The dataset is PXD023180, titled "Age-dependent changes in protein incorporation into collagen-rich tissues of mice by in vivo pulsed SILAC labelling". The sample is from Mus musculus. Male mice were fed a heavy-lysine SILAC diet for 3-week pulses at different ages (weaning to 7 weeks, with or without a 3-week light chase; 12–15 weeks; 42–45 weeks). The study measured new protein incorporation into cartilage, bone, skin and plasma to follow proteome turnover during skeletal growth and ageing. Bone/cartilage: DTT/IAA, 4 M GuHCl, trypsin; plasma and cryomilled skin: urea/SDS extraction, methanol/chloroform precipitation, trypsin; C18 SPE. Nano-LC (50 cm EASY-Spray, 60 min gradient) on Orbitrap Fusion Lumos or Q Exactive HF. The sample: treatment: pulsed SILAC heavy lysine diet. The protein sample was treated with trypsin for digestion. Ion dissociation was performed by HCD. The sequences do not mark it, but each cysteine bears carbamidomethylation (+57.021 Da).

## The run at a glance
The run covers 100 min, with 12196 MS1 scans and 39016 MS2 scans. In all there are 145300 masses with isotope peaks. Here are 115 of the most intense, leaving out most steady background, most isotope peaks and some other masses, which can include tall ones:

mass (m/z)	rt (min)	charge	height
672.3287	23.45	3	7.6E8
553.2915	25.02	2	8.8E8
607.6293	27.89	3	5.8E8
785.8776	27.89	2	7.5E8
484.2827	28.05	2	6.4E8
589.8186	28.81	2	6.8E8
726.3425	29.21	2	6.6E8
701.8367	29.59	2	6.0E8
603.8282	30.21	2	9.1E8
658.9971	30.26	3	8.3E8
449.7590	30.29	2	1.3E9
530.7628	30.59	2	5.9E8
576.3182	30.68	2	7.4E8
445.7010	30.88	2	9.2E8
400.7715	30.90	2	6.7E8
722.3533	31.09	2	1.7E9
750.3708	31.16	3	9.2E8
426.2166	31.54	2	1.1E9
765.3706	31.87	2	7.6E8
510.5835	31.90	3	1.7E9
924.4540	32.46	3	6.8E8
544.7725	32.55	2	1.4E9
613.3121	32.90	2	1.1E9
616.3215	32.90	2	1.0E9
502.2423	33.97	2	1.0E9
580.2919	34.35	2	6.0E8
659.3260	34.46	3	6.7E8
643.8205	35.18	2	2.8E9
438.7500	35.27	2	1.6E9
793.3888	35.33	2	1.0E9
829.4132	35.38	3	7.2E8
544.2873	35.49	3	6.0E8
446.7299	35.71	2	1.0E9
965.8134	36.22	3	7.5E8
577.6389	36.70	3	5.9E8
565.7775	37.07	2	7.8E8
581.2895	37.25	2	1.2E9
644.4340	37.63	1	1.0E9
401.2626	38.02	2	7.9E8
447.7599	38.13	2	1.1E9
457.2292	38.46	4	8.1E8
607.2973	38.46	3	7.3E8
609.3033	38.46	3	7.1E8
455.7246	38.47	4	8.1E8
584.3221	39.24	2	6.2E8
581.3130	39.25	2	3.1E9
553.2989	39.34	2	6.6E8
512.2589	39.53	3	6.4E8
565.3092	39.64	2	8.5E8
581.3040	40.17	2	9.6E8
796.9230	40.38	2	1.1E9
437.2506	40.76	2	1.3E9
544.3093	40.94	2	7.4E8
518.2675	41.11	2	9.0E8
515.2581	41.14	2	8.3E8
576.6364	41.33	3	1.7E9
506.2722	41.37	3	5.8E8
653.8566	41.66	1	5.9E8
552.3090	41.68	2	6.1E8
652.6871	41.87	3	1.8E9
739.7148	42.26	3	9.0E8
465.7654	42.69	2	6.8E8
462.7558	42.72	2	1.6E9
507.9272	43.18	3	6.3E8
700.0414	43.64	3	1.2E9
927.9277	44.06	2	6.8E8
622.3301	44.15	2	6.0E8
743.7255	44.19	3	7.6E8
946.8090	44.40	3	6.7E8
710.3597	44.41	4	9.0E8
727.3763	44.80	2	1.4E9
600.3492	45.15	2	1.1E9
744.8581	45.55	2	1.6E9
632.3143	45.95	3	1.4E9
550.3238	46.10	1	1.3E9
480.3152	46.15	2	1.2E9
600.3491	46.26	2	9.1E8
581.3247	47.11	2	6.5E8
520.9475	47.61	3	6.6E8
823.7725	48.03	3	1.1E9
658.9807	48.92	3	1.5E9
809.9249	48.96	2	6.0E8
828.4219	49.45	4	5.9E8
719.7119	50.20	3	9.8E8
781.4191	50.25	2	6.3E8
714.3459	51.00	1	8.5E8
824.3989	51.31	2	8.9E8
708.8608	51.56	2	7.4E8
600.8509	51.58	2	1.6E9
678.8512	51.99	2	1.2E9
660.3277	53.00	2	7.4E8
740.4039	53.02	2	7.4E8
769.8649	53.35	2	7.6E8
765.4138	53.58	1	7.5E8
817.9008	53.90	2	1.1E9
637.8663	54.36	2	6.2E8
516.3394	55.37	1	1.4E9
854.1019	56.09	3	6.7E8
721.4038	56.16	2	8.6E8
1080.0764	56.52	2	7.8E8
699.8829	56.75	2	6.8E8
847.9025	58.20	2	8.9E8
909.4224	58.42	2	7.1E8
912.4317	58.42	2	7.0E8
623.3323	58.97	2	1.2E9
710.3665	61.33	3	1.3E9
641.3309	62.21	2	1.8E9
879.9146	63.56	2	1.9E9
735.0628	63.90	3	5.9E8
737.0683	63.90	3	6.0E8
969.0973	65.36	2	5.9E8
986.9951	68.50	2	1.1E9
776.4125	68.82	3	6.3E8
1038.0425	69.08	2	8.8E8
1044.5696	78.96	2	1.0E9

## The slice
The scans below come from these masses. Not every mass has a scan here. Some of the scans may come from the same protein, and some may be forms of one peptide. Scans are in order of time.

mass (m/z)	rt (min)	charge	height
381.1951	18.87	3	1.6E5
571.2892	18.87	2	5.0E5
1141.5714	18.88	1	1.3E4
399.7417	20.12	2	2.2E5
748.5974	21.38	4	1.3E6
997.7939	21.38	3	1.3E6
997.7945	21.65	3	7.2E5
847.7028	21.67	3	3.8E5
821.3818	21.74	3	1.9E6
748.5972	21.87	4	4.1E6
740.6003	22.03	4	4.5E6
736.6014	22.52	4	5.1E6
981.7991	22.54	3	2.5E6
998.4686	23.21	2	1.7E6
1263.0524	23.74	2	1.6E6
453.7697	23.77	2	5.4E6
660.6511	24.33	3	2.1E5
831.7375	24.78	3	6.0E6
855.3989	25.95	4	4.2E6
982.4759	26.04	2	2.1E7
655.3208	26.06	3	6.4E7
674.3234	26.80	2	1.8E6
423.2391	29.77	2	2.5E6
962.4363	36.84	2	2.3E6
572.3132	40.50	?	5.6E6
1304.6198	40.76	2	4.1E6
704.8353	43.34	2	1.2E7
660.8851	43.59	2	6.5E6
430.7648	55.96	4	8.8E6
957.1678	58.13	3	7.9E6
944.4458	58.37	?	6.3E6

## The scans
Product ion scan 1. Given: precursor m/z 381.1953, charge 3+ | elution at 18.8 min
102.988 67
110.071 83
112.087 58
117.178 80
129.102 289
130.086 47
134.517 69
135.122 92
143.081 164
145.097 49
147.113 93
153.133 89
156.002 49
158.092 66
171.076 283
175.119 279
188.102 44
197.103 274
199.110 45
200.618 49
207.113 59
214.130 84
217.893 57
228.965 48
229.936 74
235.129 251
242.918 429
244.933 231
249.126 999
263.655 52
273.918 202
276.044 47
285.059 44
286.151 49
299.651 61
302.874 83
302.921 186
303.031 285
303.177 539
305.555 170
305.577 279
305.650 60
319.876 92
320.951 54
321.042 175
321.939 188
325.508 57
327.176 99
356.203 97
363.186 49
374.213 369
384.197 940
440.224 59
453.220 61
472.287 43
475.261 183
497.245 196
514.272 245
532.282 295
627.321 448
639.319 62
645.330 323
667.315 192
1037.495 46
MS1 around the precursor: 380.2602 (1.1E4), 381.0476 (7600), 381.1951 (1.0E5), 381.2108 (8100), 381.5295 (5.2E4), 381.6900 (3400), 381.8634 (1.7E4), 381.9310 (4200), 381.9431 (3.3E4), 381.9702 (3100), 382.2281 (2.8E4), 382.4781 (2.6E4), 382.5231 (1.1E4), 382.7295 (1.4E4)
Ions assigned: 175.119 [y1], 303.177 [y3], 374.213 [y4], 475.261 [y5], 532.282 [y6], 645.330 [y7], 214.130 [b2], 327.176 [b3], 384.197 [b4], 497.245 [b5], 249.126 [b5++], 305.650 [b6++], 667.315 [b7], 158.092 [y1-NH3], 286.151 [y3-NH3], 356.203 [y4-H2O], 514.272 [y6-H2O], 627.321 [y7-H2O], 197.103 [b2-NH3], 639.319 [a7], 143.081 [internal P[Oxidation]G-CO], 171.076 [internal P[Oxidation]G], 440.224 [internal RP[Oxidation]GP[Oxidation]], 112.087 [imm. R-NH3]
Call: GRP[Oxidation]GP[Oxidation]P[Oxidation]GTAGAR
Confidence: 90%
Source protein: Collagen alpha-1(I) chain (Col1a1, P11087)

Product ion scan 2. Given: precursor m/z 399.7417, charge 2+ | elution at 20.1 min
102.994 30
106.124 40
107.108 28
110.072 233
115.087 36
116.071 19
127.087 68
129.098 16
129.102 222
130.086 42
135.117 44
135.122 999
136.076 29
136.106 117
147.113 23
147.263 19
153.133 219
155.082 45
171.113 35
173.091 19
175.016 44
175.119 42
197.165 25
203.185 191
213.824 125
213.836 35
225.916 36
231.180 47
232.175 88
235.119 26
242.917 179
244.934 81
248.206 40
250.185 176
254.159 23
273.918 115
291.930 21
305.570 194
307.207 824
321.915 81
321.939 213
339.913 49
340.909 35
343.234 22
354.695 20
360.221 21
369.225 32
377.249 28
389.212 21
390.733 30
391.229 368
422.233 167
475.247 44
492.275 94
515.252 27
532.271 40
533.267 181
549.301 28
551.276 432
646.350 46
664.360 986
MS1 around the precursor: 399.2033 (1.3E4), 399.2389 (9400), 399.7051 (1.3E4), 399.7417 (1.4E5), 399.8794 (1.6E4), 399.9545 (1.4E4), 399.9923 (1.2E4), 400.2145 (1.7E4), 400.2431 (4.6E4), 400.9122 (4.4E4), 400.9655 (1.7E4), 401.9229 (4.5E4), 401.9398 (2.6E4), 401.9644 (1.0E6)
Ions assigned: 153.133 [y1], 250.185 [y2], 307.207 [y3], 422.233 [y4], 551.276 [y5], 664.360 [y6], 248.206 [b2], 377.249 [b3], 492.275 [b4], 549.301 [b5], 646.350 [b6], 135.122 [y1-H2O], 136.106 [y1-NH3], 232.175 [y2-H2O], 533.267 [y5-H2O], 231.180 [b2-NH3], 360.221 [b3-NH3], 475.247 [b4-NH3], 532.271 [b5-NH3], 390.733 [prec-H2O++], 391.229 [prec-NH3++], 127.087 [internal GP-CO], 155.082 [internal GP]
Call: K[Label:13C(6)]LEDGPK[Label:13C(6)]
Confidence: 99%
Source protein: Elongation factor 1-alpha 1 (Eef1a1, P10126)

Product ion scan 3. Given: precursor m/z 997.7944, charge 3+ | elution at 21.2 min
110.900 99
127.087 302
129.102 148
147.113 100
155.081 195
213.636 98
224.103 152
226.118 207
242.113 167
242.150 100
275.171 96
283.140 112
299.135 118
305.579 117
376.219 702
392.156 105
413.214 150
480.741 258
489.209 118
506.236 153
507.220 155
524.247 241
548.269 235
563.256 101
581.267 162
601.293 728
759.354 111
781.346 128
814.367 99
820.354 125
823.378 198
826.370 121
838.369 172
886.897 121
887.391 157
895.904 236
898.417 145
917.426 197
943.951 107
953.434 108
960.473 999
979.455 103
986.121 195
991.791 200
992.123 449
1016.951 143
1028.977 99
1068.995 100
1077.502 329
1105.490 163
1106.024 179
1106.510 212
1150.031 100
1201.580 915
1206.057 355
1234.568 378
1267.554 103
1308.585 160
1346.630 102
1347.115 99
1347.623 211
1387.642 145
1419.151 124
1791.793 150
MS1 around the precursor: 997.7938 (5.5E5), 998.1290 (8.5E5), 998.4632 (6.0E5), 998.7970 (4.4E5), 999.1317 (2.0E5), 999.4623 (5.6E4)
Ions assigned: 147.113 [y1], 275.171 [y3], 376.219 [y4], 548.269 [y6], 960.473 [y10], 480.741 [y10++], 1201.580 [y13], 601.293 [y13++], 1387.642 [y15], 823.378 [y18++], 943.951 [y20++], 1028.977 [y22++], 1077.502 [y23++], 1106.024 [y24++], 1206.057 [y26++], 1234.568 [y27++], 1347.115 [y29++], 917.426 [y30+++], 1419.151 [y31++], 155.081 [b2], 242.113 [b3], 299.135 [b4], 524.247 [b6], 581.267 [b7], 781.346 [b9], 838.369 [b10], 1105.490 [b13], 1346.630 [b15], 759.354 [b17++], 895.904 [b20++], 1308.585 [b29++], 129.102 [y1-H2O], 814.367 [y18-H2O++], 1068.995 [y23-NH3++], 224.103 [b3-H2O], 506.236 [b6-H2O], 507.220 [b6-NH3], 563.256 [b7-H2O], 820.354 [b10-H2O], 886.897 [b20-H2O++], 887.391 [b20-NH3++], 127.087 [a2], 991.791 [prec-H2O+++], 992.123 [prec-NH3+++], 226.118 [internal PQ], 242.150 [internal P[Oxidation]K], 283.140 [internal GPQ], 413.214 [internal P[Oxidation]KGN], 1347.623 [y29++ M+1]
Call: GPSGPQGP[Oxidation]SGPP[Oxidation]GP[Oxidation]KGNSGEP[Oxidation]GAP[Oxidation]GNKGDTGAK
Confidence: 70%
Source protein: Collagen alpha-1(I) chain (Col1a1, P11087), if the peptide is right

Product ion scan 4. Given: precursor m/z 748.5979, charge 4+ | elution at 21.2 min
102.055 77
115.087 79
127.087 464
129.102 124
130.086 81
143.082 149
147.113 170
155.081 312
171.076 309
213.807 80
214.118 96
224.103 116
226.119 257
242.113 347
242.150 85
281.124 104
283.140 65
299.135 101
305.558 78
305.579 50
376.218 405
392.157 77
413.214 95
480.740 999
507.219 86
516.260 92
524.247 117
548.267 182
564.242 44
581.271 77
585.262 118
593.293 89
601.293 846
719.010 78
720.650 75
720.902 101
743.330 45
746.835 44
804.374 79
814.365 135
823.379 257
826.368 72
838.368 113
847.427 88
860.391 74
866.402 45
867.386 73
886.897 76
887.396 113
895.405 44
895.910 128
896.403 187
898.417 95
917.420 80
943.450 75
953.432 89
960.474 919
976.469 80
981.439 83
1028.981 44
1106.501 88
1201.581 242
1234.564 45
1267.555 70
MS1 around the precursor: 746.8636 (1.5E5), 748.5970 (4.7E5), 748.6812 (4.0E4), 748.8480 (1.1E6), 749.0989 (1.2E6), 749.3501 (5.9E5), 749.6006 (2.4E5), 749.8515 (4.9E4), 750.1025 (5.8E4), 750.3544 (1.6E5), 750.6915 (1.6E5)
Ions assigned: 147.113 [y1], 376.218 [y4], 548.267 [y6], 847.427 [y9], 960.474 [y10], 480.740 [y10++], 516.260 [y11++], 1201.581 [y13], 601.293 [y13++], 823.379 [y18++], 1028.981 [y22++], 804.374 [y26+++], 1234.564 [y27++], 898.417 [y29+++], 917.420 [y30+++], 155.081 [b2], 242.113 [b3], 299.135 [b4], 524.247 [b6], 581.271 [b7], 838.368 [b10], 129.102 [y1-H2O], 130.086 [y1-NH3], 943.450 [y10-NH3], 814.365 [y18-H2O++], 224.103 [b3-H2O], 281.124 [b4-H2O], 507.219 [b6-NH3], 564.242 [b7-NH3], 886.897 [b20-H2O++], 127.087 [a2], 214.118 [a3], 143.082 [internal GP[Oxidation]-CO], 171.076 [internal GP[Oxidation]], 226.119 [internal PQ], 242.150 [internal P[Oxidation]K], 283.140 [internal GPQ], 413.214 [internal P[Oxidation]KGN], 585.262 [internal P[Oxidation]GNKGD], 102.055 [imm. E], 887.396 [b20-H2O++ M+1]
Call: GPSGPQGP[Oxidation]SGPP[Oxidation]GP[Oxidation]KGNSGEP[Oxidation]GAP[Oxidation]GNKGDTGAK
Confidence: 25%
Lower-ranked matches: GPSGPQGPSGP[Oxidation]P[Oxidation]GP[Oxidation]KGNSGEP[Oxidation]GAP[Oxidation]GNKGDTGAK [10%]
Source protein: Collagen alpha-1(I) chain (Col1a1, P11087), if the peptide is right

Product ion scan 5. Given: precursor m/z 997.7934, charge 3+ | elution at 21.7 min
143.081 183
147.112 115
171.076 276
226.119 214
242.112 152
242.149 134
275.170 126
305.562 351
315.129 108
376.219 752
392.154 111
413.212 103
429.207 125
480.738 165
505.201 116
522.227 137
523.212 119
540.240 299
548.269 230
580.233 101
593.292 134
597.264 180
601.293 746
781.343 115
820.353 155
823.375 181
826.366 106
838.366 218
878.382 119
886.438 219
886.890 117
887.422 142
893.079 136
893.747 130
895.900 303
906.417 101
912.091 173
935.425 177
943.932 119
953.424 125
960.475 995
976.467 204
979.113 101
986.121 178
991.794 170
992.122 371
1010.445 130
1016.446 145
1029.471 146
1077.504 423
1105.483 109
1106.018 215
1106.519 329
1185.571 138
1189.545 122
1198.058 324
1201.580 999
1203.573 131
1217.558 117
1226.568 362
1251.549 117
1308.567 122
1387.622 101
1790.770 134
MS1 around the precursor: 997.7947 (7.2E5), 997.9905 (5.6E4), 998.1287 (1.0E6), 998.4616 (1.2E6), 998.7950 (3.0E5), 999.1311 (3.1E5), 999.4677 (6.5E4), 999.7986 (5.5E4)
Ions assigned: 147.112 [y1], 275.170 [y3], 376.219 [y4], 548.269 [y6], 960.475 [y10], 480.738 [y10++], 1201.580 [y13], 601.293 [y13++], 1387.622 [y15], 823.375 [y18++], 887.422 [y19++], 943.932 [y20++], 1077.504 [y23++], 1106.018 [y24++], 1198.058 [y26++], 1226.568 [y27++], 912.091 [y30+++], 171.076 [b2], 315.129 [b4], 540.240 [b6], 597.264 [b7], 781.343 [b9], 838.366 [b10], 935.425 [b11], 1105.483 [b13], 1790.770 [b20], 895.900 [b20++], 1016.446 [b23++], 1308.567 [b29++], 1189.545 [y26-NH3++], 1217.558 [y27-H2O++], 522.227 [b6-H2O], 523.212 [b6-NH3], 580.233 [b7-NH3], 820.353 [b10-H2O], 886.890 [b20-H2O++], 143.081 [a2], 991.794 [prec-H2O+++], 992.122 [prec-NH3+++], 226.119 [internal PQ], 242.112 [internal SGP], 242.149 [internal P[Oxidation]K], 413.212 [internal P[Oxidation]KGN], 1106.519 [y24++ M+1]
Call: GP[Oxidation]SGPQGPSGPP[Oxidation]GP[Oxidation]KGNSGEP[Oxidation]GAP[Oxidation]GNKGDTGAK
Confidence: 65%
Source protein: Collagen alpha-1(I) chain (Col1a1, P11087), if the peptide is right

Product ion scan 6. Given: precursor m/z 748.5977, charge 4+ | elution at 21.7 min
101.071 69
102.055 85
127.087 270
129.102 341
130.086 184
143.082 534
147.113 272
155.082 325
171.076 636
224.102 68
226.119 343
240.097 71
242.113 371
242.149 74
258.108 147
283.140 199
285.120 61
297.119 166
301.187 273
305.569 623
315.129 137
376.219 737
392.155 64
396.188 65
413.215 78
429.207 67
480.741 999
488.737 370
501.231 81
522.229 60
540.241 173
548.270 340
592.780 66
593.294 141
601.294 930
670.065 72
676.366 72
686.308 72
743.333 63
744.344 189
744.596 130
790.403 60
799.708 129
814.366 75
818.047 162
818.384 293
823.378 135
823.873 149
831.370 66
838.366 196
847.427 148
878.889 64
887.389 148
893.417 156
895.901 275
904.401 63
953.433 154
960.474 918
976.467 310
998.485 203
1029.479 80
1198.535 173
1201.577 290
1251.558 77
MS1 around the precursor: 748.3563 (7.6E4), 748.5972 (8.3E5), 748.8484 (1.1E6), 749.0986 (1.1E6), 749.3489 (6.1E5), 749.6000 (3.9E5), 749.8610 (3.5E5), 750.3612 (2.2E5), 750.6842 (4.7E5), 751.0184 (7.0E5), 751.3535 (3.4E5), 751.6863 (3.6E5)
Ions assigned: 147.113 [y1], 376.219 [y4], 548.270 [y6], 676.366 [y7], 790.403 [y8], 847.427 [y9], 960.474 [y10], 480.741 [y10++], 1201.577 [y13], 601.294 [y13++], 823.378 [y18++], 818.047 [y27+++], 171.076 [b2], 258.108 [b3], 315.129 [b4], 540.241 [b6], 838.366 [b10], 895.901 [b20++], 129.102 [y1-H2O], 130.086 [y1-NH3], 592.780 [y13-NH3++], 814.366 [y18-H2O++], 240.097 [b3-H2O], 297.119 [b4-H2O], 522.229 [b6-H2O], 887.389 [b20-NH3++], 143.082 [a2], 744.344 [prec-NH3++++], 127.087 [internal GP-CO], 155.082 [internal GP], 224.102 [internal SGP-H2O], 226.119 [internal PQ], 242.113 [internal SGP], 242.149 [internal P[Oxidation]K], 283.140 [internal GPQ], 285.120 [internal P[Oxidation]GN], 413.215 [internal P[Oxidation]KGN], 101.071 [imm. Q], 102.055 [imm. E], 744.596 [prec-NH3++++ M+1], 818.384 [y27+++ M+1], 823.873 [y18++ M+1]
Call: GP[Oxidation]SGPQGPSGPP[Oxidation]GP[Oxidation]KGNSGEP[Oxidation]GAP[Oxidation]GNKGDTGAK
Confidence: 15%
Lower-ranked matches: GP[Oxidation]SGPQGPSGP[Oxidation]P[Oxidation]GPKGNSGEP[Oxidation]GAP[Oxidation]GNKGDTGAK [15%]
Source protein: Collagen alpha-1(I) chain (Col1a1, P11087), if the peptide is right

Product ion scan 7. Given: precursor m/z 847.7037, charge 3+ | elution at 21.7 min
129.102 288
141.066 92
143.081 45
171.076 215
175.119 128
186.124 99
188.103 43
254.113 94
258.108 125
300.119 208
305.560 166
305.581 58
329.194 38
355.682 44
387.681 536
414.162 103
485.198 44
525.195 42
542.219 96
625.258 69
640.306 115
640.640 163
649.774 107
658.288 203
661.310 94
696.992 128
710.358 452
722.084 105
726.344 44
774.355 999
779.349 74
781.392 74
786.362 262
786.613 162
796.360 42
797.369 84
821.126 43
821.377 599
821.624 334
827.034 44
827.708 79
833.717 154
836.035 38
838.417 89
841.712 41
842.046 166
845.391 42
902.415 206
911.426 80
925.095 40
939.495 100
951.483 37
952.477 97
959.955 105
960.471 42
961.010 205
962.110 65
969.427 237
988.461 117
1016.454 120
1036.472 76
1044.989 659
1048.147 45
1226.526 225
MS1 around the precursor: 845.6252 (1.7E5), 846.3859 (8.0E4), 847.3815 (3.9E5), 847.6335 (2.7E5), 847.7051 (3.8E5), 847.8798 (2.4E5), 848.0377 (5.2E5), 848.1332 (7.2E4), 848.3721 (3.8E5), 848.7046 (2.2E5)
Ions assigned: 175.119 [y1], 329.194 [y3], 661.310 [y6], 774.355 [y7], 387.681 [y7++], 845.391 [y8], 902.415 [y9], 1016.454 [y10], 658.288 [y13++], 414.162 [b5], 485.198 [b6], 542.219 [b7], 969.427 [b11], 1226.526 [b14], 710.358 [y7-CH4SO], 355.682 [y7-CH4SO++], 781.392 [y8-CH4SO], 838.417 [y9-CH4SO], 649.774 [y13-NH3++], 258.108 [internal P[Oxidation]GS], 300.119 [internal GEP[Oxidation]]
Call: GDAGP[Oxidation]AGP[Oxidation]KGEP[Oxidation]GSP[Oxidation]GENGAP[Oxidation]GQM[Oxidation]GPR
Confidence: 30%
Lower-ranked matches: GDAGP[Oxidation]AGP[Oxidation]KGEP[Oxidation]GSP[Oxidation]GENGAP[Oxidation]GQMGP[Oxidation]R [5%]
Source protein: Collagen alpha-1(I) chain (Col1a1, P11087), if the peptide is right

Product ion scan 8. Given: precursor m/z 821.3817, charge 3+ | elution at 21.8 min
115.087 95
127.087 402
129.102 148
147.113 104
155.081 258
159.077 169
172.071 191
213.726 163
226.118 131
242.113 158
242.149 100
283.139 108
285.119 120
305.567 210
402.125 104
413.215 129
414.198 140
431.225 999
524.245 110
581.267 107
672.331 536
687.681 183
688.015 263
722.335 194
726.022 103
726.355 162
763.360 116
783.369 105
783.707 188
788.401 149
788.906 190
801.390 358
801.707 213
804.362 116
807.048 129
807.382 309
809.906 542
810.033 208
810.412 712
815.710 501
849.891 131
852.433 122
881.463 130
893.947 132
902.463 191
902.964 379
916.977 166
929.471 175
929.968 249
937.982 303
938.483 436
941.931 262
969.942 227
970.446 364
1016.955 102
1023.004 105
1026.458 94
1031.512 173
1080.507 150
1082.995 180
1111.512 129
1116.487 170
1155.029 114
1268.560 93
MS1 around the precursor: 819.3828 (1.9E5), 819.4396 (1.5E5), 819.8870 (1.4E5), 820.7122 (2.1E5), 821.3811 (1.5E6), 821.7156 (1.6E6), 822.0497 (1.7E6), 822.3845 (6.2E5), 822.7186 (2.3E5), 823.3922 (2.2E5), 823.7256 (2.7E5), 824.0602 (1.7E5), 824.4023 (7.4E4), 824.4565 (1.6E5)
Ions assigned: 147.113 [y1], 431.225 [y4], 672.331 [y7], 1116.487 [y12], 969.942 [y21++], 155.081 [b2], 242.113 [b3], 524.245 [b6], 581.267 [b7], 129.102 [y1-H2O], 413.215 [y4-H2O], 414.198 [y4-NH3], 783.369 [y8-H2O], 804.362 [b10-H2O], 127.087 [a2], 283.139 [internal GPQ], 285.119 [internal P[Oxidation]GN], 970.446 [y21++ M+1]
Call: GPSGPQGPSGP[Oxidation]P[Oxidation]GP[Oxidation]KGNSGEP[Oxidation]GAP[Oxidation]GNK
Confidence: 30%
Source protein: Collagen alpha-1(I) chain (Col1a1, P11087), if the peptide is right

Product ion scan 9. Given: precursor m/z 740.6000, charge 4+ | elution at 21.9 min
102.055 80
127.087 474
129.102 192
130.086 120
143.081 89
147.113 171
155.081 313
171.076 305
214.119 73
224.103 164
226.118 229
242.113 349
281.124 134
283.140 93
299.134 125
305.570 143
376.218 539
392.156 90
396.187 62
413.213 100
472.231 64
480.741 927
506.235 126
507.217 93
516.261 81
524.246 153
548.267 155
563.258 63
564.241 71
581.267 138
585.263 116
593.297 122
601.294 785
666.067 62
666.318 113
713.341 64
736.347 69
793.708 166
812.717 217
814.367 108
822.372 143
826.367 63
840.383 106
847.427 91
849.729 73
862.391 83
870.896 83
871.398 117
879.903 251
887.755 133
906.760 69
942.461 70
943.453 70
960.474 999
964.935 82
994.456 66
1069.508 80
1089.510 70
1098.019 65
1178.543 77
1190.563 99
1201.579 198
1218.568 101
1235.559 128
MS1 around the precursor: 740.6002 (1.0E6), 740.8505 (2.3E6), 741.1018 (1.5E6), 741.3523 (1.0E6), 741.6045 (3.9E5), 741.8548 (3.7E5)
Ions assigned: 147.113 [y1], 376.218 [y4], 548.267 [y6], 847.427 [y9], 960.474 [y10], 480.741 [y10++], 516.261 [y11++], 1201.579 [y13], 601.294 [y13++], 1069.508 [y23++], 713.341 [y23+++], 1098.019 [y24++], 793.708 [y26+++], 1218.568 [y27++], 812.717 [y27+++], 887.755 [y29+++], 906.760 [y30+++], 155.081 [b2], 242.113 [b3], 299.134 [b4], 396.187 [b5], 524.246 [b6], 581.267 [b7], 822.372 [b10], 879.903 [b20++], 964.935 [b22++], 129.102 [y1-H2O], 130.086 [y1-NH3], 942.461 [y10-H2O], 943.453 [y10-NH3], 472.231 [y10-NH3++], 814.367 [y18-H2O++], 224.103 [b3-H2O], 281.124 [b4-H2O], 506.235 [b6-H2O], 507.217 [b6-NH3], 563.258 [b7-H2O], 564.241 [b7-NH3], 870.896 [b20-H2O++], 871.398 [b20-NH3++], 127.087 [a2], 214.119 [a3], 736.347 [prec-NH3++++], 143.081 [internal P[Oxidation]G-CO], 171.076 [internal P[Oxidation]G], 226.118 [internal PQ], 283.140 [internal GPQ], 413.213 [internal P[Oxidation]GNK], 585.263 [internal P[Oxidation]GNKGD], 102.055 [imm. E]
Call: GPSGPQGPSGPP[Oxidation]GPKGNSGEP[Oxidation]GAP[Oxidation]GNKGDTGAK
Confidence: 60%
Source protein: Collagen alpha-1(I) chain (Col1a1, P11087), if the peptide is right

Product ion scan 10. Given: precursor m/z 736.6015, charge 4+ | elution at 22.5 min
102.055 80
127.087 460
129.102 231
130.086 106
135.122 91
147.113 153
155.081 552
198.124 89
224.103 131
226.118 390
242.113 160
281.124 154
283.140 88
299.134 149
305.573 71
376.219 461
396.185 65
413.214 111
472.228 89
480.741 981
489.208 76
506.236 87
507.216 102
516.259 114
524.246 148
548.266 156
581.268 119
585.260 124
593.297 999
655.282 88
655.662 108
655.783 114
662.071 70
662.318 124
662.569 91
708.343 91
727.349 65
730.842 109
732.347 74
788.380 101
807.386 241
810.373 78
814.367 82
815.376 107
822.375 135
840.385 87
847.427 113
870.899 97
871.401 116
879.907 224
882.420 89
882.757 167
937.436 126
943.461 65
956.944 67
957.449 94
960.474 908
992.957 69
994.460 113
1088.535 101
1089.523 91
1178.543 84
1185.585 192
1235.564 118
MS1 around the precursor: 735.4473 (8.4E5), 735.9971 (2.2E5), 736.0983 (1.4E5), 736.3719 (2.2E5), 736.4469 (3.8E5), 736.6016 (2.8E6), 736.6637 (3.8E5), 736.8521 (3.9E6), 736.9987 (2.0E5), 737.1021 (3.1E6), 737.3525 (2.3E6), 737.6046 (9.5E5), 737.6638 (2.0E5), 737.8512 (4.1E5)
Ions assigned: 147.113 [y1], 376.219 [y4], 548.266 [y6], 847.427 [y9], 960.474 [y10], 480.741 [y10++], 516.259 [y11++], 1088.535 [y12], 1185.585 [y13], 593.297 [y13++], 788.380 [y26+++], 807.386 [y27+++], 882.420 [y29+++], 155.081 [b2], 242.113 [b3], 299.134 [b4], 396.185 [b5], 524.246 [b6], 581.268 [b7], 822.375 [b10], 879.907 [b20++], 956.944 [b22++], 129.102 [y1-H2O], 130.086 [y1-NH3], 472.228 [y10-NH3++], 224.103 [b3-H2O], 281.124 [b4-H2O], 506.236 [b6-H2O], 507.216 [b6-NH3], 870.899 [b20-H2O++], 127.087 [a2], 732.347 [prec-NH3++++], 198.124 [internal PQ-CO], 226.118 [internal PQ], 283.140 [internal GPQ], 413.214 [internal P[Oxidation]GNK], 585.260 [internal P[Oxidation]GNKGD], 102.055 [imm. E], 871.401 [b20-H2O++ M+1], 882.757 [y29+++ M+1], 957.449 [b22++ M+1]
Call: GPSGPQGPSGPP[Oxidation]GPKGNSGEPGAP[Oxidation]GNKGDTGAK
Confidence: 65%
Source protein: Collagen alpha-1(I) chain (Col1a1, P11087), if the peptide is right

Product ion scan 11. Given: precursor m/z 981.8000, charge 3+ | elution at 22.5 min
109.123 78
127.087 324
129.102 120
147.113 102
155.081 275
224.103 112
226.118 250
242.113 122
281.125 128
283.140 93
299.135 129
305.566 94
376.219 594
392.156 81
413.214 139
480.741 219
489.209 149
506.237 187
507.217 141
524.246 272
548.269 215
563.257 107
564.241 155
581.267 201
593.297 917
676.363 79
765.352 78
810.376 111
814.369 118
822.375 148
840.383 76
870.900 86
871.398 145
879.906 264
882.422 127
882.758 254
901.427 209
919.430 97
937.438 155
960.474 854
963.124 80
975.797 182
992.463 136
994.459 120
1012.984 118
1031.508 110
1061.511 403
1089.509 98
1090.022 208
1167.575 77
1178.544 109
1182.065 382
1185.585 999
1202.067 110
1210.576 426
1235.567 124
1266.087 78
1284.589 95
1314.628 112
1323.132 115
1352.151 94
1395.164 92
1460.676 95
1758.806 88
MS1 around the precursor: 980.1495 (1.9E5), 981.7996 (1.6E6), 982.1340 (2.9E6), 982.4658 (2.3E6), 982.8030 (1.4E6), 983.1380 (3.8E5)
Ions assigned: 147.113 [y1], 376.219 [y4], 548.269 [y6], 676.363 [y7], 960.474 [y10], 480.741 [y10++], 1031.508 [y11], 1185.585 [y13], 593.297 [y13++], 1012.984 [y22++], 1061.511 [y23++], 1090.022 [y24++], 1182.065 [y26++], 1210.576 [y27++], 1323.132 [y29++], 901.427 [y30+++], 1395.164 [y31++], 155.081 [b2], 242.113 [b3], 299.135 [b4], 524.246 [b6], 581.267 [b7], 765.352 [b9], 822.375 [b10], 919.430 [b11], 1758.806 [b20], 879.906 [b20++], 992.463 [b23++], 1284.589 [b29++], 129.102 [y1-H2O], 1167.575 [y13-H2O], 1202.067 [y27-NH3++], 1266.087 [y28-NH3++], 224.103 [b3-H2O], 281.125 [b4-H2O], 506.237 [b6-H2O], 507.217 [b6-NH3], 563.257 [b7-H2O], 564.241 [b7-NH3], 870.900 [b20-H2O++], 871.398 [b20-NH3++], 127.087 [a2], 975.797 [prec-H2O+++], 226.118 [internal PQ], 283.140 [internal GPQ], 413.214 [internal P[Oxidation]GNK]
Call: GPSGPQGPSGPP[Oxidation]GPKGNSGEPGAP[Oxidation]GNKGDTGAK
Confidence: 70%
Source protein: Collagen alpha-1(I) chain (Col1a1, P11087), if the peptide is right

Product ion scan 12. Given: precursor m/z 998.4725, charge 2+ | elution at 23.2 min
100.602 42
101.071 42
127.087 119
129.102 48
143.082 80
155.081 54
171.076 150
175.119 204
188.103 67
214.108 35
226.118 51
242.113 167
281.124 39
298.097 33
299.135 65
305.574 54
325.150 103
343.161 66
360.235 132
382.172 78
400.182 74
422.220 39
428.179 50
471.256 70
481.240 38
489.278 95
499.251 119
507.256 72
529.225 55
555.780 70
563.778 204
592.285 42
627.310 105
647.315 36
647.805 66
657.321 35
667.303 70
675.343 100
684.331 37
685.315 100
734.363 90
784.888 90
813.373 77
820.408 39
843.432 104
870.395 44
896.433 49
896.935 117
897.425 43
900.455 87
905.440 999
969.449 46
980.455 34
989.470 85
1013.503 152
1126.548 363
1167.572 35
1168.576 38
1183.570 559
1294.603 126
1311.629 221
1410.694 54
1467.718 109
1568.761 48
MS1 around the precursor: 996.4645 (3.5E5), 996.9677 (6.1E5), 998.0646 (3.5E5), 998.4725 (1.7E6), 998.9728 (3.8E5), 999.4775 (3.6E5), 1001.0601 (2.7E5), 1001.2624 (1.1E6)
Ions assigned: 175.119 [y1], 360.235 [y3], 489.278 [y4], 675.343 [y6], 843.432 [y8], 900.455 [y9], 1013.503 [y10], 507.256 [y10++], 1126.548 [y11], 563.778 [y11++], 1183.570 [y12], 592.285 [y12++], 1311.629 [y13], 1410.694 [y14], 1467.718 [y15], 734.363 [y15++], 1568.761 [y16], 784.888 [y16++], 820.408 [y17++], 905.440 [y19++], 428.179 [b5], 529.225 [b6], 685.315 [b8], 813.373 [b9], 870.395 [b10], 1294.603 [y13-NH3], 647.315 [y13-H2O++], 647.805 [y13-NH3++], 896.433 [y19-H2O++], 896.935 [y19-NH3++], 667.303 [b8-H2O], 400.182 [a5], 657.321 [a8], 989.470 [prec-H2O++], 127.087 [internal GP-CO], 143.082 [internal P[Oxidation]G-CO], 155.081 [internal GP], 171.076 [internal P[Oxidation]G], 226.118 [internal GPA], 242.113 [internal P[Oxidation]GA], 299.135 [internal QGP[Oxidation]], 343.161 [internal P[Oxidation]GAT], 499.251 [internal P[Oxidation]GATGV], 101.071 [imm. Q]
Call: GEP[Oxidation]GATGVQGP[Oxidation]P[Oxidation]GPAGEEGKR
Confidence: 75%
Source protein: Collagen alpha-1(I) chain (Col1a1, P11087), if the peptide is right

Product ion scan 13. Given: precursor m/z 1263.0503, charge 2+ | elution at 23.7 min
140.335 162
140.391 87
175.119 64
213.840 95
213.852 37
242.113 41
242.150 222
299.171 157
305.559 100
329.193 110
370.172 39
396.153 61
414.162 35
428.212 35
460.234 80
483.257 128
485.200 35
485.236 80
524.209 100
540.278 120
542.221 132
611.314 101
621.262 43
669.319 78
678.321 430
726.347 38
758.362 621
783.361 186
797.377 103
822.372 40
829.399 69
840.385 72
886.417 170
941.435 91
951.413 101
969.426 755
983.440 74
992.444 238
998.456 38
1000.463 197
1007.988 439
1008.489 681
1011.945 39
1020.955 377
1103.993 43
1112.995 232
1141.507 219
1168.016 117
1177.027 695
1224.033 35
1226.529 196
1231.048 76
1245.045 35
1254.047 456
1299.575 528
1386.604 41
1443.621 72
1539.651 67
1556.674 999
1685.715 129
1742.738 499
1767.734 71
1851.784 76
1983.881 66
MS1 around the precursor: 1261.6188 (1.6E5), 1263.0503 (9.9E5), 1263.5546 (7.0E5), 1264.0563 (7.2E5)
Ions assigned: 175.119 [y1], 329.193 [y3], 460.234 [y4], 758.362 [y7], 829.399 [y8], 886.417 [y9], 1000.463 [y10], 1299.575 [y13], 1386.604 [y14], 1443.621 [y15], 1556.674 [y16], 1685.715 [y17], 1742.738 [y18], 1983.881 [y20], 992.444 [y20++], 1020.955 [y21++], 1112.995 [y23++], 1141.507 [y24++], 1177.027 [y25++], 414.162 [b5], 485.200 [b6], 542.221 [b7], 783.361 [b9], 840.385 [b10], 969.426 [b11], 1226.529 [b14], 1767.734 [b20], 983.440 [y10-NH3], 1539.651 [y16-NH3], 1011.945 [y21-H2O++], 1103.993 [y23-H2O++], 1168.016 [y25-H2O++], 396.153 [b5-H2O], 524.209 [b7-H2O], 822.372 [b10-H2O], 951.413 [b11-H2O], 941.435 [a11], 1254.047 [prec-H2O++], 242.113 [internal AGP[Oxidation]], 242.150 [internal P[Oxidation]K], 299.171 [internal GP[Oxidation]K], 370.172 [internal AP[Oxidation]GQ], 428.212 [internal P[Oxidation]KGE], 483.257 [internal P[Oxidation]AGP[Oxidation]K], 540.278 [internal P[Oxidation]AGP[Oxidation]KG]
Call: GDAGP[Oxidation]AGP[Oxidation]KGEP[Oxidation]GSP[Oxidation]GENGAP[Oxidation]GQMGPR
Confidence: 75%
Source protein: Collagen alpha-1(I) chain (Col1a1, P11087), if the peptide is right

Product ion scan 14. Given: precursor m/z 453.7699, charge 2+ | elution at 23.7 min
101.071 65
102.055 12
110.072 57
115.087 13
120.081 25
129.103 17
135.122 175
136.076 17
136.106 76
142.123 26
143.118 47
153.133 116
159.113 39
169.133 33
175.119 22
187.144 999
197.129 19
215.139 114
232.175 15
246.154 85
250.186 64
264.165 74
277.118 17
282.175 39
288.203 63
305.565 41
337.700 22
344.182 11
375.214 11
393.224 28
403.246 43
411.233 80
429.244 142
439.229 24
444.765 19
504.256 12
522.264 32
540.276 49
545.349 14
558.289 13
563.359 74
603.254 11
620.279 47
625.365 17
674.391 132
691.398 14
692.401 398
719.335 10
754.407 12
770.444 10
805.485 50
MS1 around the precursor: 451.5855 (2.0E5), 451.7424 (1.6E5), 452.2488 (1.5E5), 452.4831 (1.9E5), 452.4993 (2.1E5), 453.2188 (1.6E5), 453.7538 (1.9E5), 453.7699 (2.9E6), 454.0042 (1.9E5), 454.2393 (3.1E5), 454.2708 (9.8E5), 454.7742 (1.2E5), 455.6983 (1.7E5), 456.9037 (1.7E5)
Ions assigned: 153.133 [y1], 282.175 [y2], 429.244 [y3], 563.359 [y4], 692.401 [y5], 805.485 [y6], 403.246 [y6++], 215.139 [b2], 344.182 [b3], 625.365 [b5], 754.407 [b6], 135.122 [y1-H2O], 136.106 [y1-NH3], 264.165 [y2-H2O], 411.233 [y3-H2O], 545.349 [y4-H2O], 674.391 [y5-H2O], 337.700 [y5-H2O++], 197.129 [b2-H2O], 187.144 [a2], 444.765 [prec-H2O++], 277.118 [internal FE], 540.276 [internal EK[Label:13C(6)]FE], 102.055 [imm. E], 120.081 [imm. F]
Call: TIEK[Label:13C(6)]FEK[Label:13C(6)]
Confidence: 99%
Source protein: Elongation factor 1-alpha 1 (Eef1a1, P10126) (or a close relative)

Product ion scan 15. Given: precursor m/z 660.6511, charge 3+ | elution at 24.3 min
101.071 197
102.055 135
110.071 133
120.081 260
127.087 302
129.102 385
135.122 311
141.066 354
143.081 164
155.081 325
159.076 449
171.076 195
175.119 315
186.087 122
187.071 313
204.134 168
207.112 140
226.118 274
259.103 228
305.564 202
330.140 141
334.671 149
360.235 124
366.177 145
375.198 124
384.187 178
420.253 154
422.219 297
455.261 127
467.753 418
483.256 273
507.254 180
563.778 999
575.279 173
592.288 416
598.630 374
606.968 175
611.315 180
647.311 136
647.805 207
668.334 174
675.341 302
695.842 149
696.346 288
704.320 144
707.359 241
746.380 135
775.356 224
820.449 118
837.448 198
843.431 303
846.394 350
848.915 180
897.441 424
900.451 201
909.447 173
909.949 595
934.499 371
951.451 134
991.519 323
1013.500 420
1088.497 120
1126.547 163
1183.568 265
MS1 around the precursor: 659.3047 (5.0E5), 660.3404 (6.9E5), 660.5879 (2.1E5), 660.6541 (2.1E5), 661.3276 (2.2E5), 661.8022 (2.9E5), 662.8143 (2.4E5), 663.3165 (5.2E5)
Ions assigned: 175.119 [y1], 360.235 [y3], 675.341 [y6], 746.380 [y7], 843.431 [y8], 422.219 [y8++], 900.451 [y9], 1013.500 [y10], 507.254 [y10++], 1126.547 [y11], 563.778 [y11++], 1183.568 [y12], 592.288 [y12++], 848.915 [y18++], 897.441 [y19++], 598.630 [y19+++], 187.071 [b2], 647.311 [y13-H2O++], 647.805 [y13-NH3++], 159.076 [a2], 226.118 [internal PGA], 384.187 [internal PGATG], 483.256 [internal PGATGV], 101.071 [imm. Q], 102.055 [imm. E]
Call: GEPGATGVQGP[Oxidation]P[Oxidation]GPAGEEGKR
Confidence: 90%
Source protein: Collagen alpha-1(I) chain (Col1a1, P11087)

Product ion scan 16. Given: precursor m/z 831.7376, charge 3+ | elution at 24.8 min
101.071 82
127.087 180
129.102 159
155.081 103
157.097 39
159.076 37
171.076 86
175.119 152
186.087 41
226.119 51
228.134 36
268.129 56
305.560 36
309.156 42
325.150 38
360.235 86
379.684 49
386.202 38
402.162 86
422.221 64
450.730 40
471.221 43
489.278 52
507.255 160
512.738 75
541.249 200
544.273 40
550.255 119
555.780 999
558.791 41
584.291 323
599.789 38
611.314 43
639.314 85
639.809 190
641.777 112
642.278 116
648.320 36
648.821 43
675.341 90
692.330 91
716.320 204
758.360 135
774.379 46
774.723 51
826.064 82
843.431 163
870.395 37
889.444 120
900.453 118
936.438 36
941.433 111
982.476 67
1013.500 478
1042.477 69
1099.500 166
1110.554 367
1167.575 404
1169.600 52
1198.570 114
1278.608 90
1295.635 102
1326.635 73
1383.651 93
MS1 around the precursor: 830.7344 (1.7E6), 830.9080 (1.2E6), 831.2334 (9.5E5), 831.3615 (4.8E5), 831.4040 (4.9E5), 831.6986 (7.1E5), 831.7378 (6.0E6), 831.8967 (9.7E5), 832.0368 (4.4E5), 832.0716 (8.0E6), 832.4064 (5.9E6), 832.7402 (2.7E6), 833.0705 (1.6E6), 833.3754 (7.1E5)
Relative to scan 15, this peptide measures about 513.26 Da heavier. Shared peaks include that scan's y1, y3, y6, y8, y8++, y9, y10 and y10++.
Ions assigned: 175.119 [y1], 360.235 [y3], 489.278 [y4], 675.341 [y6], 843.431 [y8], 422.221 [y8++], 900.453 [y9], 450.730 [y9++], 1013.500 [y10], 507.255 [y10++], 1110.554 [y11], 555.780 [y11++], 1167.575 [y12], 584.291 [y12++], 1295.635 [y13], 648.320 [y13++], 889.444 [y19++], 982.476 [y21++], 402.162 [b5], 716.320 [b8], 870.395 [b10], 941.433 [b11], 471.221 [b11++], 1042.477 [b12], 1099.500 [b13], 550.255 [b13++], 1198.570 [b14], 599.789 [b14++], 1326.635 [b15], 1383.651 [b16], 692.330 [b16++], 1278.608 [y13-NH3], 639.314 [y13-H2O++], 639.809 [y13-NH3++], 512.738 [b12-H2O++], 541.249 [b13-H2O++], 826.064 [prec-NH3+++], 127.087 [internal PG-CO], 129.102 [internal GV-CO], 155.081 [internal PG], 157.097 [internal GV], 159.076 [internal TG], 171.076 [internal P[Oxidation]G], 186.087 [internal QG], 226.119 [internal PGA], 228.134 [internal VQ], 268.129 [internal GPP[Oxidation]], 325.150 [internal GPP[Oxidation]G], 386.202 [internal AKGE], 101.071 [imm. Q], 648.821 [y13++ M+1]
Call: GDTGAKGEPGATGVQGPP[Oxidation]GPAGEEGKR
Confidence: 90%
Source protein: Collagen alpha-1(I) chain (Col1a1, P11087)

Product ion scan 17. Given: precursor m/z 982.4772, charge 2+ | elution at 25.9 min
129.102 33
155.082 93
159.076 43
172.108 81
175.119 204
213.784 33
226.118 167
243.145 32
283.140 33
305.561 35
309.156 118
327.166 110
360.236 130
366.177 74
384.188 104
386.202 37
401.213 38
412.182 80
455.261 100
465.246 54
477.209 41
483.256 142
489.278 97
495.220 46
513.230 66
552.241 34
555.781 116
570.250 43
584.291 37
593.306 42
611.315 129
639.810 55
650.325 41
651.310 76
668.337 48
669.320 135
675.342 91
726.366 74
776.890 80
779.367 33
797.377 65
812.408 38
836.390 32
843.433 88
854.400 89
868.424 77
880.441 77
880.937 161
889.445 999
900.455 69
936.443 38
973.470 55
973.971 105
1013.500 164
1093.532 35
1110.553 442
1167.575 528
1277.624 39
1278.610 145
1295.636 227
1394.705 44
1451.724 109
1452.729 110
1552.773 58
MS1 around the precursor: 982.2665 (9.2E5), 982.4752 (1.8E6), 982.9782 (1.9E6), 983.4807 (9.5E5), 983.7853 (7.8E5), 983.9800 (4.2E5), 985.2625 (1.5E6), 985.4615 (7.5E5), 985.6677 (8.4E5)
Relative to scan 15, this peptide measures about 15.99 Da lighter. The peaks in common include that scan's y1, y3, y6, y8, y9 and y10. Shifted by that mass, divided by the ion's charge: that scan's y11 to 1110.553, y11++ to 555.781, y12 to 1167.575, y12++ to 584.291, y19++ to 889.445.
Ions assigned: 175.119 [y1], 360.236 [y3], 489.278 [y4], 675.342 [y6], 843.433 [y8], 900.455 [y9], 1013.500 [y10], 1110.553 [y11], 555.781 [y11++], 1167.575 [y12], 584.291 [y12++], 1295.636 [y13], 1394.705 [y14], 1451.724 [y15], 726.366 [y15++], 1552.773 [y16], 776.890 [y16++], 812.408 [y17++], 889.445 [y19++], 412.182 [b5], 513.230 [b6], 570.250 [b7], 669.320 [b8], 797.377 [b9], 854.400 [b10], 1093.532 [y11-NH3], 1277.624 [y13-H2O], 1278.610 [y13-NH3], 639.810 [y13-NH3++], 880.441 [y19-H2O++], 880.937 [y19-NH3++], 495.220 [b6-H2O], 552.241 [b7-H2O], 651.310 [b8-H2O], 779.367 [b9-H2O], 836.390 [b10-H2O], 159.076 [a2], 384.188 [a5], 973.470 [prec-H2O++], 973.971 [prec-NH3++], 155.082 [internal PG], 226.118 [internal PGA], 283.140 [internal QGP], 327.166 [internal PGAT], 386.202 [internal TGVQ], 483.256 [internal PGATGV], 1452.729 [y15 M+1]
Call: GEPGATGVQGPP[Oxidation]GPAGEEGKR
Confidence: 90%
Source protein: Collagen alpha-1(I) chain (Col1a1, P11087)

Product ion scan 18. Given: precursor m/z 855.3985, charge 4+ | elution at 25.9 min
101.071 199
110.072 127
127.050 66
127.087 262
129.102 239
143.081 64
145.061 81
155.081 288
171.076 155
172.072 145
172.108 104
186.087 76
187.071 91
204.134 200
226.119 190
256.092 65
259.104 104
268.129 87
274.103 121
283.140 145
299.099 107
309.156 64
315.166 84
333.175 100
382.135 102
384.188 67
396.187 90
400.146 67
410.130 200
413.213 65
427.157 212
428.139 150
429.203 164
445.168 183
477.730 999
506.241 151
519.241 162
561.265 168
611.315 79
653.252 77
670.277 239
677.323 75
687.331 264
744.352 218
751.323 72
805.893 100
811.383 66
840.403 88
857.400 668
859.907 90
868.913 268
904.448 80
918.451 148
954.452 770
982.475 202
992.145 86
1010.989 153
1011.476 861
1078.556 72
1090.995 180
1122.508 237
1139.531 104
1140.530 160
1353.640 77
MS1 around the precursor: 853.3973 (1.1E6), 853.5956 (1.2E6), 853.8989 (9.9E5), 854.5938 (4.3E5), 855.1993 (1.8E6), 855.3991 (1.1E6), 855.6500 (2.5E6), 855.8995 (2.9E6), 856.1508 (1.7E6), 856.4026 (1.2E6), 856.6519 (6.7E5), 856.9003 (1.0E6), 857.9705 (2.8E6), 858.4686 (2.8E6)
Ions assigned: 204.134 [y2], 333.175 [y3], 519.241 [y5], 687.331 [y7], 744.352 [y8], 857.400 [y9], 429.203 [y9++], 954.452 [y10], 477.730 [y10++], 1011.476 [y11], 506.241 [y11++], 1139.531 [y12], 992.145 [y33+++], 172.072 [b2], 259.104 [b3], 445.168 [b5], 670.277 [b8], 1090.995 [b25++], 1140.530 [b26++], 129.102 [y1-H2O], 315.166 [y3-H2O], 1122.508 [y12-NH3], 561.265 [y12-H2O++], 299.099 [b4-NH3], 427.157 [b5-H2O], 428.139 [b5-NH3], 653.252 [b8-NH3], 127.050 [internal SG-H2O], 127.087 [internal PG-CO], 143.081 [internal P[Oxidation]G-CO], 145.061 [internal SG], 155.081 [internal PG], 171.076 [internal P[Oxidation]G], 186.087 [internal QG], 187.071 [internal GE], 226.119 [internal PGA], 256.092 [internal SGE-H2O], 268.129 [internal GPP[Oxidation]], 274.103 [internal SGE], 283.140 [internal QGP], 396.187 [internal QGPP[Oxidation]], 101.071 [imm. Q]
Call: GNSGEPGAPGNKGDTGAKGEP[Oxidation]GATGVQGPP[Oxidation]GPAGEEGK
Confidence: 15%
Lower-ranked matches: GNSGEPGAP[Oxidation]GNKGDTGAKGEPGATGVQGPP[Oxidation]GPAGEEGK [15%]
Source protein: Collagen alpha-1(I) chain (Col1a1, P11087), if the peptide is right

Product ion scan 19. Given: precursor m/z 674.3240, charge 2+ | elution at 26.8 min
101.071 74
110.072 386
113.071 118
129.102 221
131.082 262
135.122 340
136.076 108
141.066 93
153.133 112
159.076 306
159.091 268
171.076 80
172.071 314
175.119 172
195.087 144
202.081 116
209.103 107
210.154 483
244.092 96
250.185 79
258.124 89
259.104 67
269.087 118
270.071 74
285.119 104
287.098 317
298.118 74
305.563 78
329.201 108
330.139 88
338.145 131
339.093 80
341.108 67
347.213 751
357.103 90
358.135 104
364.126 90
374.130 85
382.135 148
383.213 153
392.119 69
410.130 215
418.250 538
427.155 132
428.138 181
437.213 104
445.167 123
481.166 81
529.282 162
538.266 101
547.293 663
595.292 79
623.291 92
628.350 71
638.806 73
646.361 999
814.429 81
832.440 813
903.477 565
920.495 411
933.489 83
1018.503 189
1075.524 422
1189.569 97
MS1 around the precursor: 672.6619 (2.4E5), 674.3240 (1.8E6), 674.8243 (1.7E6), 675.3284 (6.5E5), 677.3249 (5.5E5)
Ions assigned: 153.133 [y1], 210.154 [y2], 347.213 [y3], 418.250 [y4], 547.293 [y5], 646.361 [y6], 832.440 [y7], 903.477 [y8], 1018.503 [y9], 1075.524 [y10], 538.266 [y10++], 1189.569 [y11], 595.292 [y11++], 638.806 [y12++], 159.076 [b2], 330.139 [b4], 445.167 [b5], 135.122 [y1-H2O], 329.201 [y3-H2O], 529.282 [y5-H2O], 628.350 [y6-H2O], 814.429 [y7-H2O], 141.066 [b2-H2O], 427.155 [b5-H2O], 428.138 [b5-NH3], 131.082 [a2], 172.071 [internal NG], 195.087 [internal HG], 202.081 [internal SN], 209.103 [internal AH], 244.092 [internal GDA], 258.124 [internal AW], 259.104 [internal SNG], 287.098 [internal NGD], 338.145 [internal EAH], 358.135 [internal NGDA], 374.130 [internal SNGD], 437.213 [internal VEAH], 110.072 [imm. H], 159.091 [imm. W]
Call: ASNGDAWVEAHGK[Label:13C(6)]
Confidence: 99%
Source protein: Stress-70 protein, mitochondrial (Hspa9, P38647)

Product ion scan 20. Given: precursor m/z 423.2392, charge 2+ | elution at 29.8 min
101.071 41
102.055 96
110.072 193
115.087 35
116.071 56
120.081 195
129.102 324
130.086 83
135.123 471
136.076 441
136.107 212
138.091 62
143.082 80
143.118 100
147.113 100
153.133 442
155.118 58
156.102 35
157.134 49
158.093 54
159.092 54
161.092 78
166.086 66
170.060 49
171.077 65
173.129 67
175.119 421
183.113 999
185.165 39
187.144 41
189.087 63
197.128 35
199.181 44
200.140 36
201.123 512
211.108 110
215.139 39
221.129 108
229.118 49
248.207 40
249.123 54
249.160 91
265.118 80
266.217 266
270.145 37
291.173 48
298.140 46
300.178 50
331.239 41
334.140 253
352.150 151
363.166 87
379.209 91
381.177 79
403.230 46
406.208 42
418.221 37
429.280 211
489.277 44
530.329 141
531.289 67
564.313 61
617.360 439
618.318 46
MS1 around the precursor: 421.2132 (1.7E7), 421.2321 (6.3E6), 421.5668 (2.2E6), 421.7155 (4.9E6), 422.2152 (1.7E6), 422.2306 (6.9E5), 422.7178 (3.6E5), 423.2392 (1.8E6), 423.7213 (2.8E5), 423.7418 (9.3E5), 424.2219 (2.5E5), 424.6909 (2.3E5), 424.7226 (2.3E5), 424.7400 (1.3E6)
Ions assigned: 153.133 [y1], 266.217 [y2], 429.280 [y3], 530.329 [y4], 617.360 [y5], 229.118 [b2], 135.123 [y1-H2O], 136.107 [y1-NH3], 248.207 [y2-H2O], 300.178 [y5-H2O++], 211.108 [b2-H2O], 298.140 [b3-H2O], 102.055 [a1], 201.123 [a2], 334.140 [internal STY-H2O], 352.150 [internal STY], 136.076 [imm. Y]
Call: EVSTYIK[Label:13C(6)]
Confidence: 99%
Source protein: Elongation factor 1-alpha 1 (Eef1a1, P10126)

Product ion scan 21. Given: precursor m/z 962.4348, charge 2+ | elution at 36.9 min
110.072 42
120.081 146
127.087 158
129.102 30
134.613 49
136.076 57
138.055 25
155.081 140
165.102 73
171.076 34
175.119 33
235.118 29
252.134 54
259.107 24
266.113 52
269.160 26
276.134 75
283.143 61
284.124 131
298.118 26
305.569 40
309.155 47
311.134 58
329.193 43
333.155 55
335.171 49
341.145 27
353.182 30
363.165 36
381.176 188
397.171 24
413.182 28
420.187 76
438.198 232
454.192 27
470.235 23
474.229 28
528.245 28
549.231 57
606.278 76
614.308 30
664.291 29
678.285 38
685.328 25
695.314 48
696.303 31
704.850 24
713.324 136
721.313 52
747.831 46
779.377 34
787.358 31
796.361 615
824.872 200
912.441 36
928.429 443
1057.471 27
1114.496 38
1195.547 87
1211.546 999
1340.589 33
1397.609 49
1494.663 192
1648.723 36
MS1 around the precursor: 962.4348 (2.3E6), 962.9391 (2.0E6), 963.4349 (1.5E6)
Ions assigned: 175.119 [y1], 329.193 [y3], 614.308 [y6], 928.429 [y10], 1057.471 [y11], 1114.496 [y12], 1211.546 [y13], 606.278 [y13++], 1340.589 [y14], 1397.609 [y15], 1494.663 [y16], 747.831 [y16++], 796.361 [y17++], 1648.723 [y18], 824.872 [y18++], 276.134 [b2], 333.155 [b3], 713.324 [b7], 787.358 [y17-H2O++], 259.107 [b2-NH3], 413.182 [b4-NH3], 695.314 [b7-H2O], 696.303 [b7-NH3], 685.328 [a7], 127.087 [internal GP-CO], 155.081 [internal GP], 171.076 [internal P[Oxidation]G], 252.134 [internal GPP], 266.113 [internal PGE-H2O], 284.124 [internal PGE], 309.155 [internal GPPG], 341.145 [internal GEPG], 381.176 [internal PPGE], 397.171 [internal PGEP[Oxidation]], 438.198 [internal PGEPG], 454.192 [internal PGEP[Oxidation]G], 120.081 [imm. F]
Call: FQGPPGEPGEP[Oxidation]GGSGPMGPR
Confidence: 98%
Source protein: Collagen alpha-1(I) chain (Col1a1, P11087)

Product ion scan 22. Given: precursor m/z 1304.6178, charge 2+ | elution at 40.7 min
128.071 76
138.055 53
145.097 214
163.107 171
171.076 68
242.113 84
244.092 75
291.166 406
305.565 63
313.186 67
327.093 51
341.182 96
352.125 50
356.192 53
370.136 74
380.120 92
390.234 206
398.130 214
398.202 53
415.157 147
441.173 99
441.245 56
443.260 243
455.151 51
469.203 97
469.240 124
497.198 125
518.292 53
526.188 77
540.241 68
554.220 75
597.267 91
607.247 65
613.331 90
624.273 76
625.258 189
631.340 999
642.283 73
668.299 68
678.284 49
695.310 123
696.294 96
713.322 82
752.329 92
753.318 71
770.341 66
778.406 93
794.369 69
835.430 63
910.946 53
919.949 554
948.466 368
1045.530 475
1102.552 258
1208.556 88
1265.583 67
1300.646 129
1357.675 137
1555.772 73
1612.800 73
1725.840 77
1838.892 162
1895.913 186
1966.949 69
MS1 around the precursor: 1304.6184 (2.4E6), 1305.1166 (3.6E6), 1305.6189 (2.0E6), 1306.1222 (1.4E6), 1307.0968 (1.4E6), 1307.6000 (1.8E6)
Ions assigned: -
Call: not identified

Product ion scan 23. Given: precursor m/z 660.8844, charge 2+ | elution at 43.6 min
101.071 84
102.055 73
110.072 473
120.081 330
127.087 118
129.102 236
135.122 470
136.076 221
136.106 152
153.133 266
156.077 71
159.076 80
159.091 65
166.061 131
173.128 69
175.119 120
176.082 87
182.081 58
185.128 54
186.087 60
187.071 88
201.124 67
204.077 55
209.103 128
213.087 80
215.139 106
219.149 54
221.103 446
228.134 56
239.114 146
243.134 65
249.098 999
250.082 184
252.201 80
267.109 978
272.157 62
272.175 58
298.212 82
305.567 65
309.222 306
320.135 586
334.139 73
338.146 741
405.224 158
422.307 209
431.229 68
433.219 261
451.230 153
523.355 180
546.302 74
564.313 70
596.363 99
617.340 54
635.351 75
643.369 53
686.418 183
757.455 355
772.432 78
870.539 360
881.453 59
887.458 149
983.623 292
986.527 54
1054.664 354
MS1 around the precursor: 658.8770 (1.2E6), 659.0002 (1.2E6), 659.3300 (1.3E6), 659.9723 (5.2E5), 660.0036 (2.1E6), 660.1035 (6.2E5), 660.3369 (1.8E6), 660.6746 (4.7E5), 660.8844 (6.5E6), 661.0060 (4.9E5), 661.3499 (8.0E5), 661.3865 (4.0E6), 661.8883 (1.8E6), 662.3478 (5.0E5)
Ions assigned: 153.133 [y1], 252.201 [y2], 309.222 [y3], 422.307 [y4], 523.355 [y5], 686.418 [y6], 757.455 [y7], 870.539 [y8], 983.623 [y9], 1054.664 [y10], 596.363 [y11++], 267.109 [b2], 338.146 [b3], 451.230 [b4], 564.313 [b5], 635.351 [b6], 135.122 [y1-H2O], 136.106 [y1-NH3], 249.098 [b2-H2O], 320.135 [b3-H2O], 433.219 [b4-H2O], 546.302 [b5-H2O], 617.340 [b6-H2O], 881.453 [b8-H2O], 102.055 [a1], 239.114 [a2], 185.128 [internal AL], 209.103 [internal HA], 215.139 [internal TL], 298.212 [internal ALL], 110.072 [imm. H], 136.076 [imm. Y]
Call: EHALLAYTLGVK[Label:13C(6)]
Confidence: 99%
Source protein: Elongation factor 1-alpha 1 (Eef1a1, P10126) (or a close relative)

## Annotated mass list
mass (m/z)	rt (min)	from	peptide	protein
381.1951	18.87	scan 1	GRP[Oxidation]GP[Oxidation]P[Oxidation]GTAGAR	Col1a1
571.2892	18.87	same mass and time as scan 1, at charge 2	GRP[Oxidation]GP[Oxidation]P[Oxidation]GTAGAR	Col1a1
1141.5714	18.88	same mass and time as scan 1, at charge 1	GRP[Oxidation]GP[Oxidation]P[Oxidation]GTAGAR	Col1a1
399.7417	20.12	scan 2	K[Label:13C(6)]LEDGPK[Label:13C(6)]	Eef1a1
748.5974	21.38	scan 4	GPSGPQGP[Oxidation]SGPP[Oxidation]GP[Oxidation]KGNSGEP[Oxidation]GAP[Oxidation]GNKGDTGAK (only a guess)	Col1a1, if the peptide is right
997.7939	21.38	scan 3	GPSGPQGP[Oxidation]SGPP[Oxidation]GP[Oxidation]KGNSGEP[Oxidation]GAP[Oxidation]GNKGDTGAK (uncertain)	Col1a1, if the peptide is right
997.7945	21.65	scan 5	GP[Oxidation]SGPQGPSGPP[Oxidation]GP[Oxidation]KGNSGEP[Oxidation]GAP[Oxidation]GNKGDTGAK (uncertain)	Col1a1, if the peptide is right
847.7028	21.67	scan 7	GDAGP[Oxidation]AGP[Oxidation]KGEP[Oxidation]GSP[Oxidation]GENGAP[Oxidation]GQM[Oxidation]GPR (only a guess)	Col1a1, if the peptide is right
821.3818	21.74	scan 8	GPSGPQGPSGP[Oxidation]P[Oxidation]GP[Oxidation]KGNSGEP[Oxidation]GAP[Oxidation]GNK (only a guess)	Col1a1, if the peptide is right
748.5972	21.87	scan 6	GP[Oxidation]SGPQGPSGPP[Oxidation]GP[Oxidation]KGNSGEP[Oxidation]GAP[Oxidation]GNKGDTGAK (only a guess)	Col1a1, if the peptide is right
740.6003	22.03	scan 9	GPSGPQGPSGPP[Oxidation]GPKGNSGEP[Oxidation]GAP[Oxidation]GNKGDTGAK (uncertain)	Col1a1, if the peptide is right
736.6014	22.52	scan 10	GPSGPQGPSGPP[Oxidation]GPKGNSGEPGAP[Oxidation]GNKGDTGAK (uncertain)	Col1a1, if the peptide is right
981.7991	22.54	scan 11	GPSGPQGPSGPP[Oxidation]GPKGNSGEPGAP[Oxidation]GNKGDTGAK (uncertain)	Col1a1, if the peptide is right
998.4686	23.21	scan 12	GEP[Oxidation]GATGVQGP[Oxidation]P[Oxidation]GPAGEEGKR (uncertain)	Col1a1, if the peptide is right
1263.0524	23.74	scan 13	GDAGP[Oxidation]AGP[Oxidation]KGEP[Oxidation]GSP[Oxidation]GENGAP[Oxidation]GQMGPR (uncertain)	Col1a1, if the peptide is right
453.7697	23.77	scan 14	TIEK[Label:13C(6)]FEK[Label:13C(6)]	Eef1a1 (or a close relative)
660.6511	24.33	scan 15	GEPGATGVQGP[Oxidation]P[Oxidation]GPAGEEGKR	Col1a1
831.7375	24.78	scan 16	GDTGAKGEPGATGVQGPP[Oxidation]GPAGEEGKR	Col1a1
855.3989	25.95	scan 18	GNSGEPGAPGNKGDTGAKGEP[Oxidation]GATGVQGPP[Oxidation]GPAGEEGK (only a guess)	Col1a1, if the peptide is right
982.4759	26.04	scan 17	GEPGATGVQGPP[Oxidation]GPAGEEGKR	Col1a1
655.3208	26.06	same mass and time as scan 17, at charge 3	GEPGATGVQGPP[Oxidation]GPAGEEGKR	Col1a1
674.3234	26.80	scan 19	ASNGDAWVEAHGK[Label:13C(6)]	Hspa9
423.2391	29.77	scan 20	EVSTYIK[Label:13C(6)]	Eef1a1
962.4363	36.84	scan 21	FQGPPGEPGEP[Oxidation]GGSGPMGPR	Col1a1
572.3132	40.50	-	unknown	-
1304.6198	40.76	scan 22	unknown	-
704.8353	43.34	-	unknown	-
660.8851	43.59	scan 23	EHALLAYTLGVK[Label:13C(6)]	Eef1a1 (or a close relative)
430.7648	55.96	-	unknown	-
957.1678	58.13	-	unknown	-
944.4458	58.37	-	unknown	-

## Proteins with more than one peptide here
- Scans 1, 15, 16, 17 and 21: 4 peptides of Collagen alpha-1(I) chain (Col1a1, P11087). These scans cover residues 190-209, 300-311 and 432-458 of its 1453 residues. Scans 3, 4, 5, 6, 7, 8, 9, 10, 11, 12, 13 and 18 may belong here too.
- Scans 2, 14, 20 and 23: 4 peptides of Elongation factor 1-alpha 1 (Eef1a1, P10126). These scans cover residues 38-44, 135-146, 173-179 and 386-392 of its 462 residues. 2 of the peptides could also come from a close relative.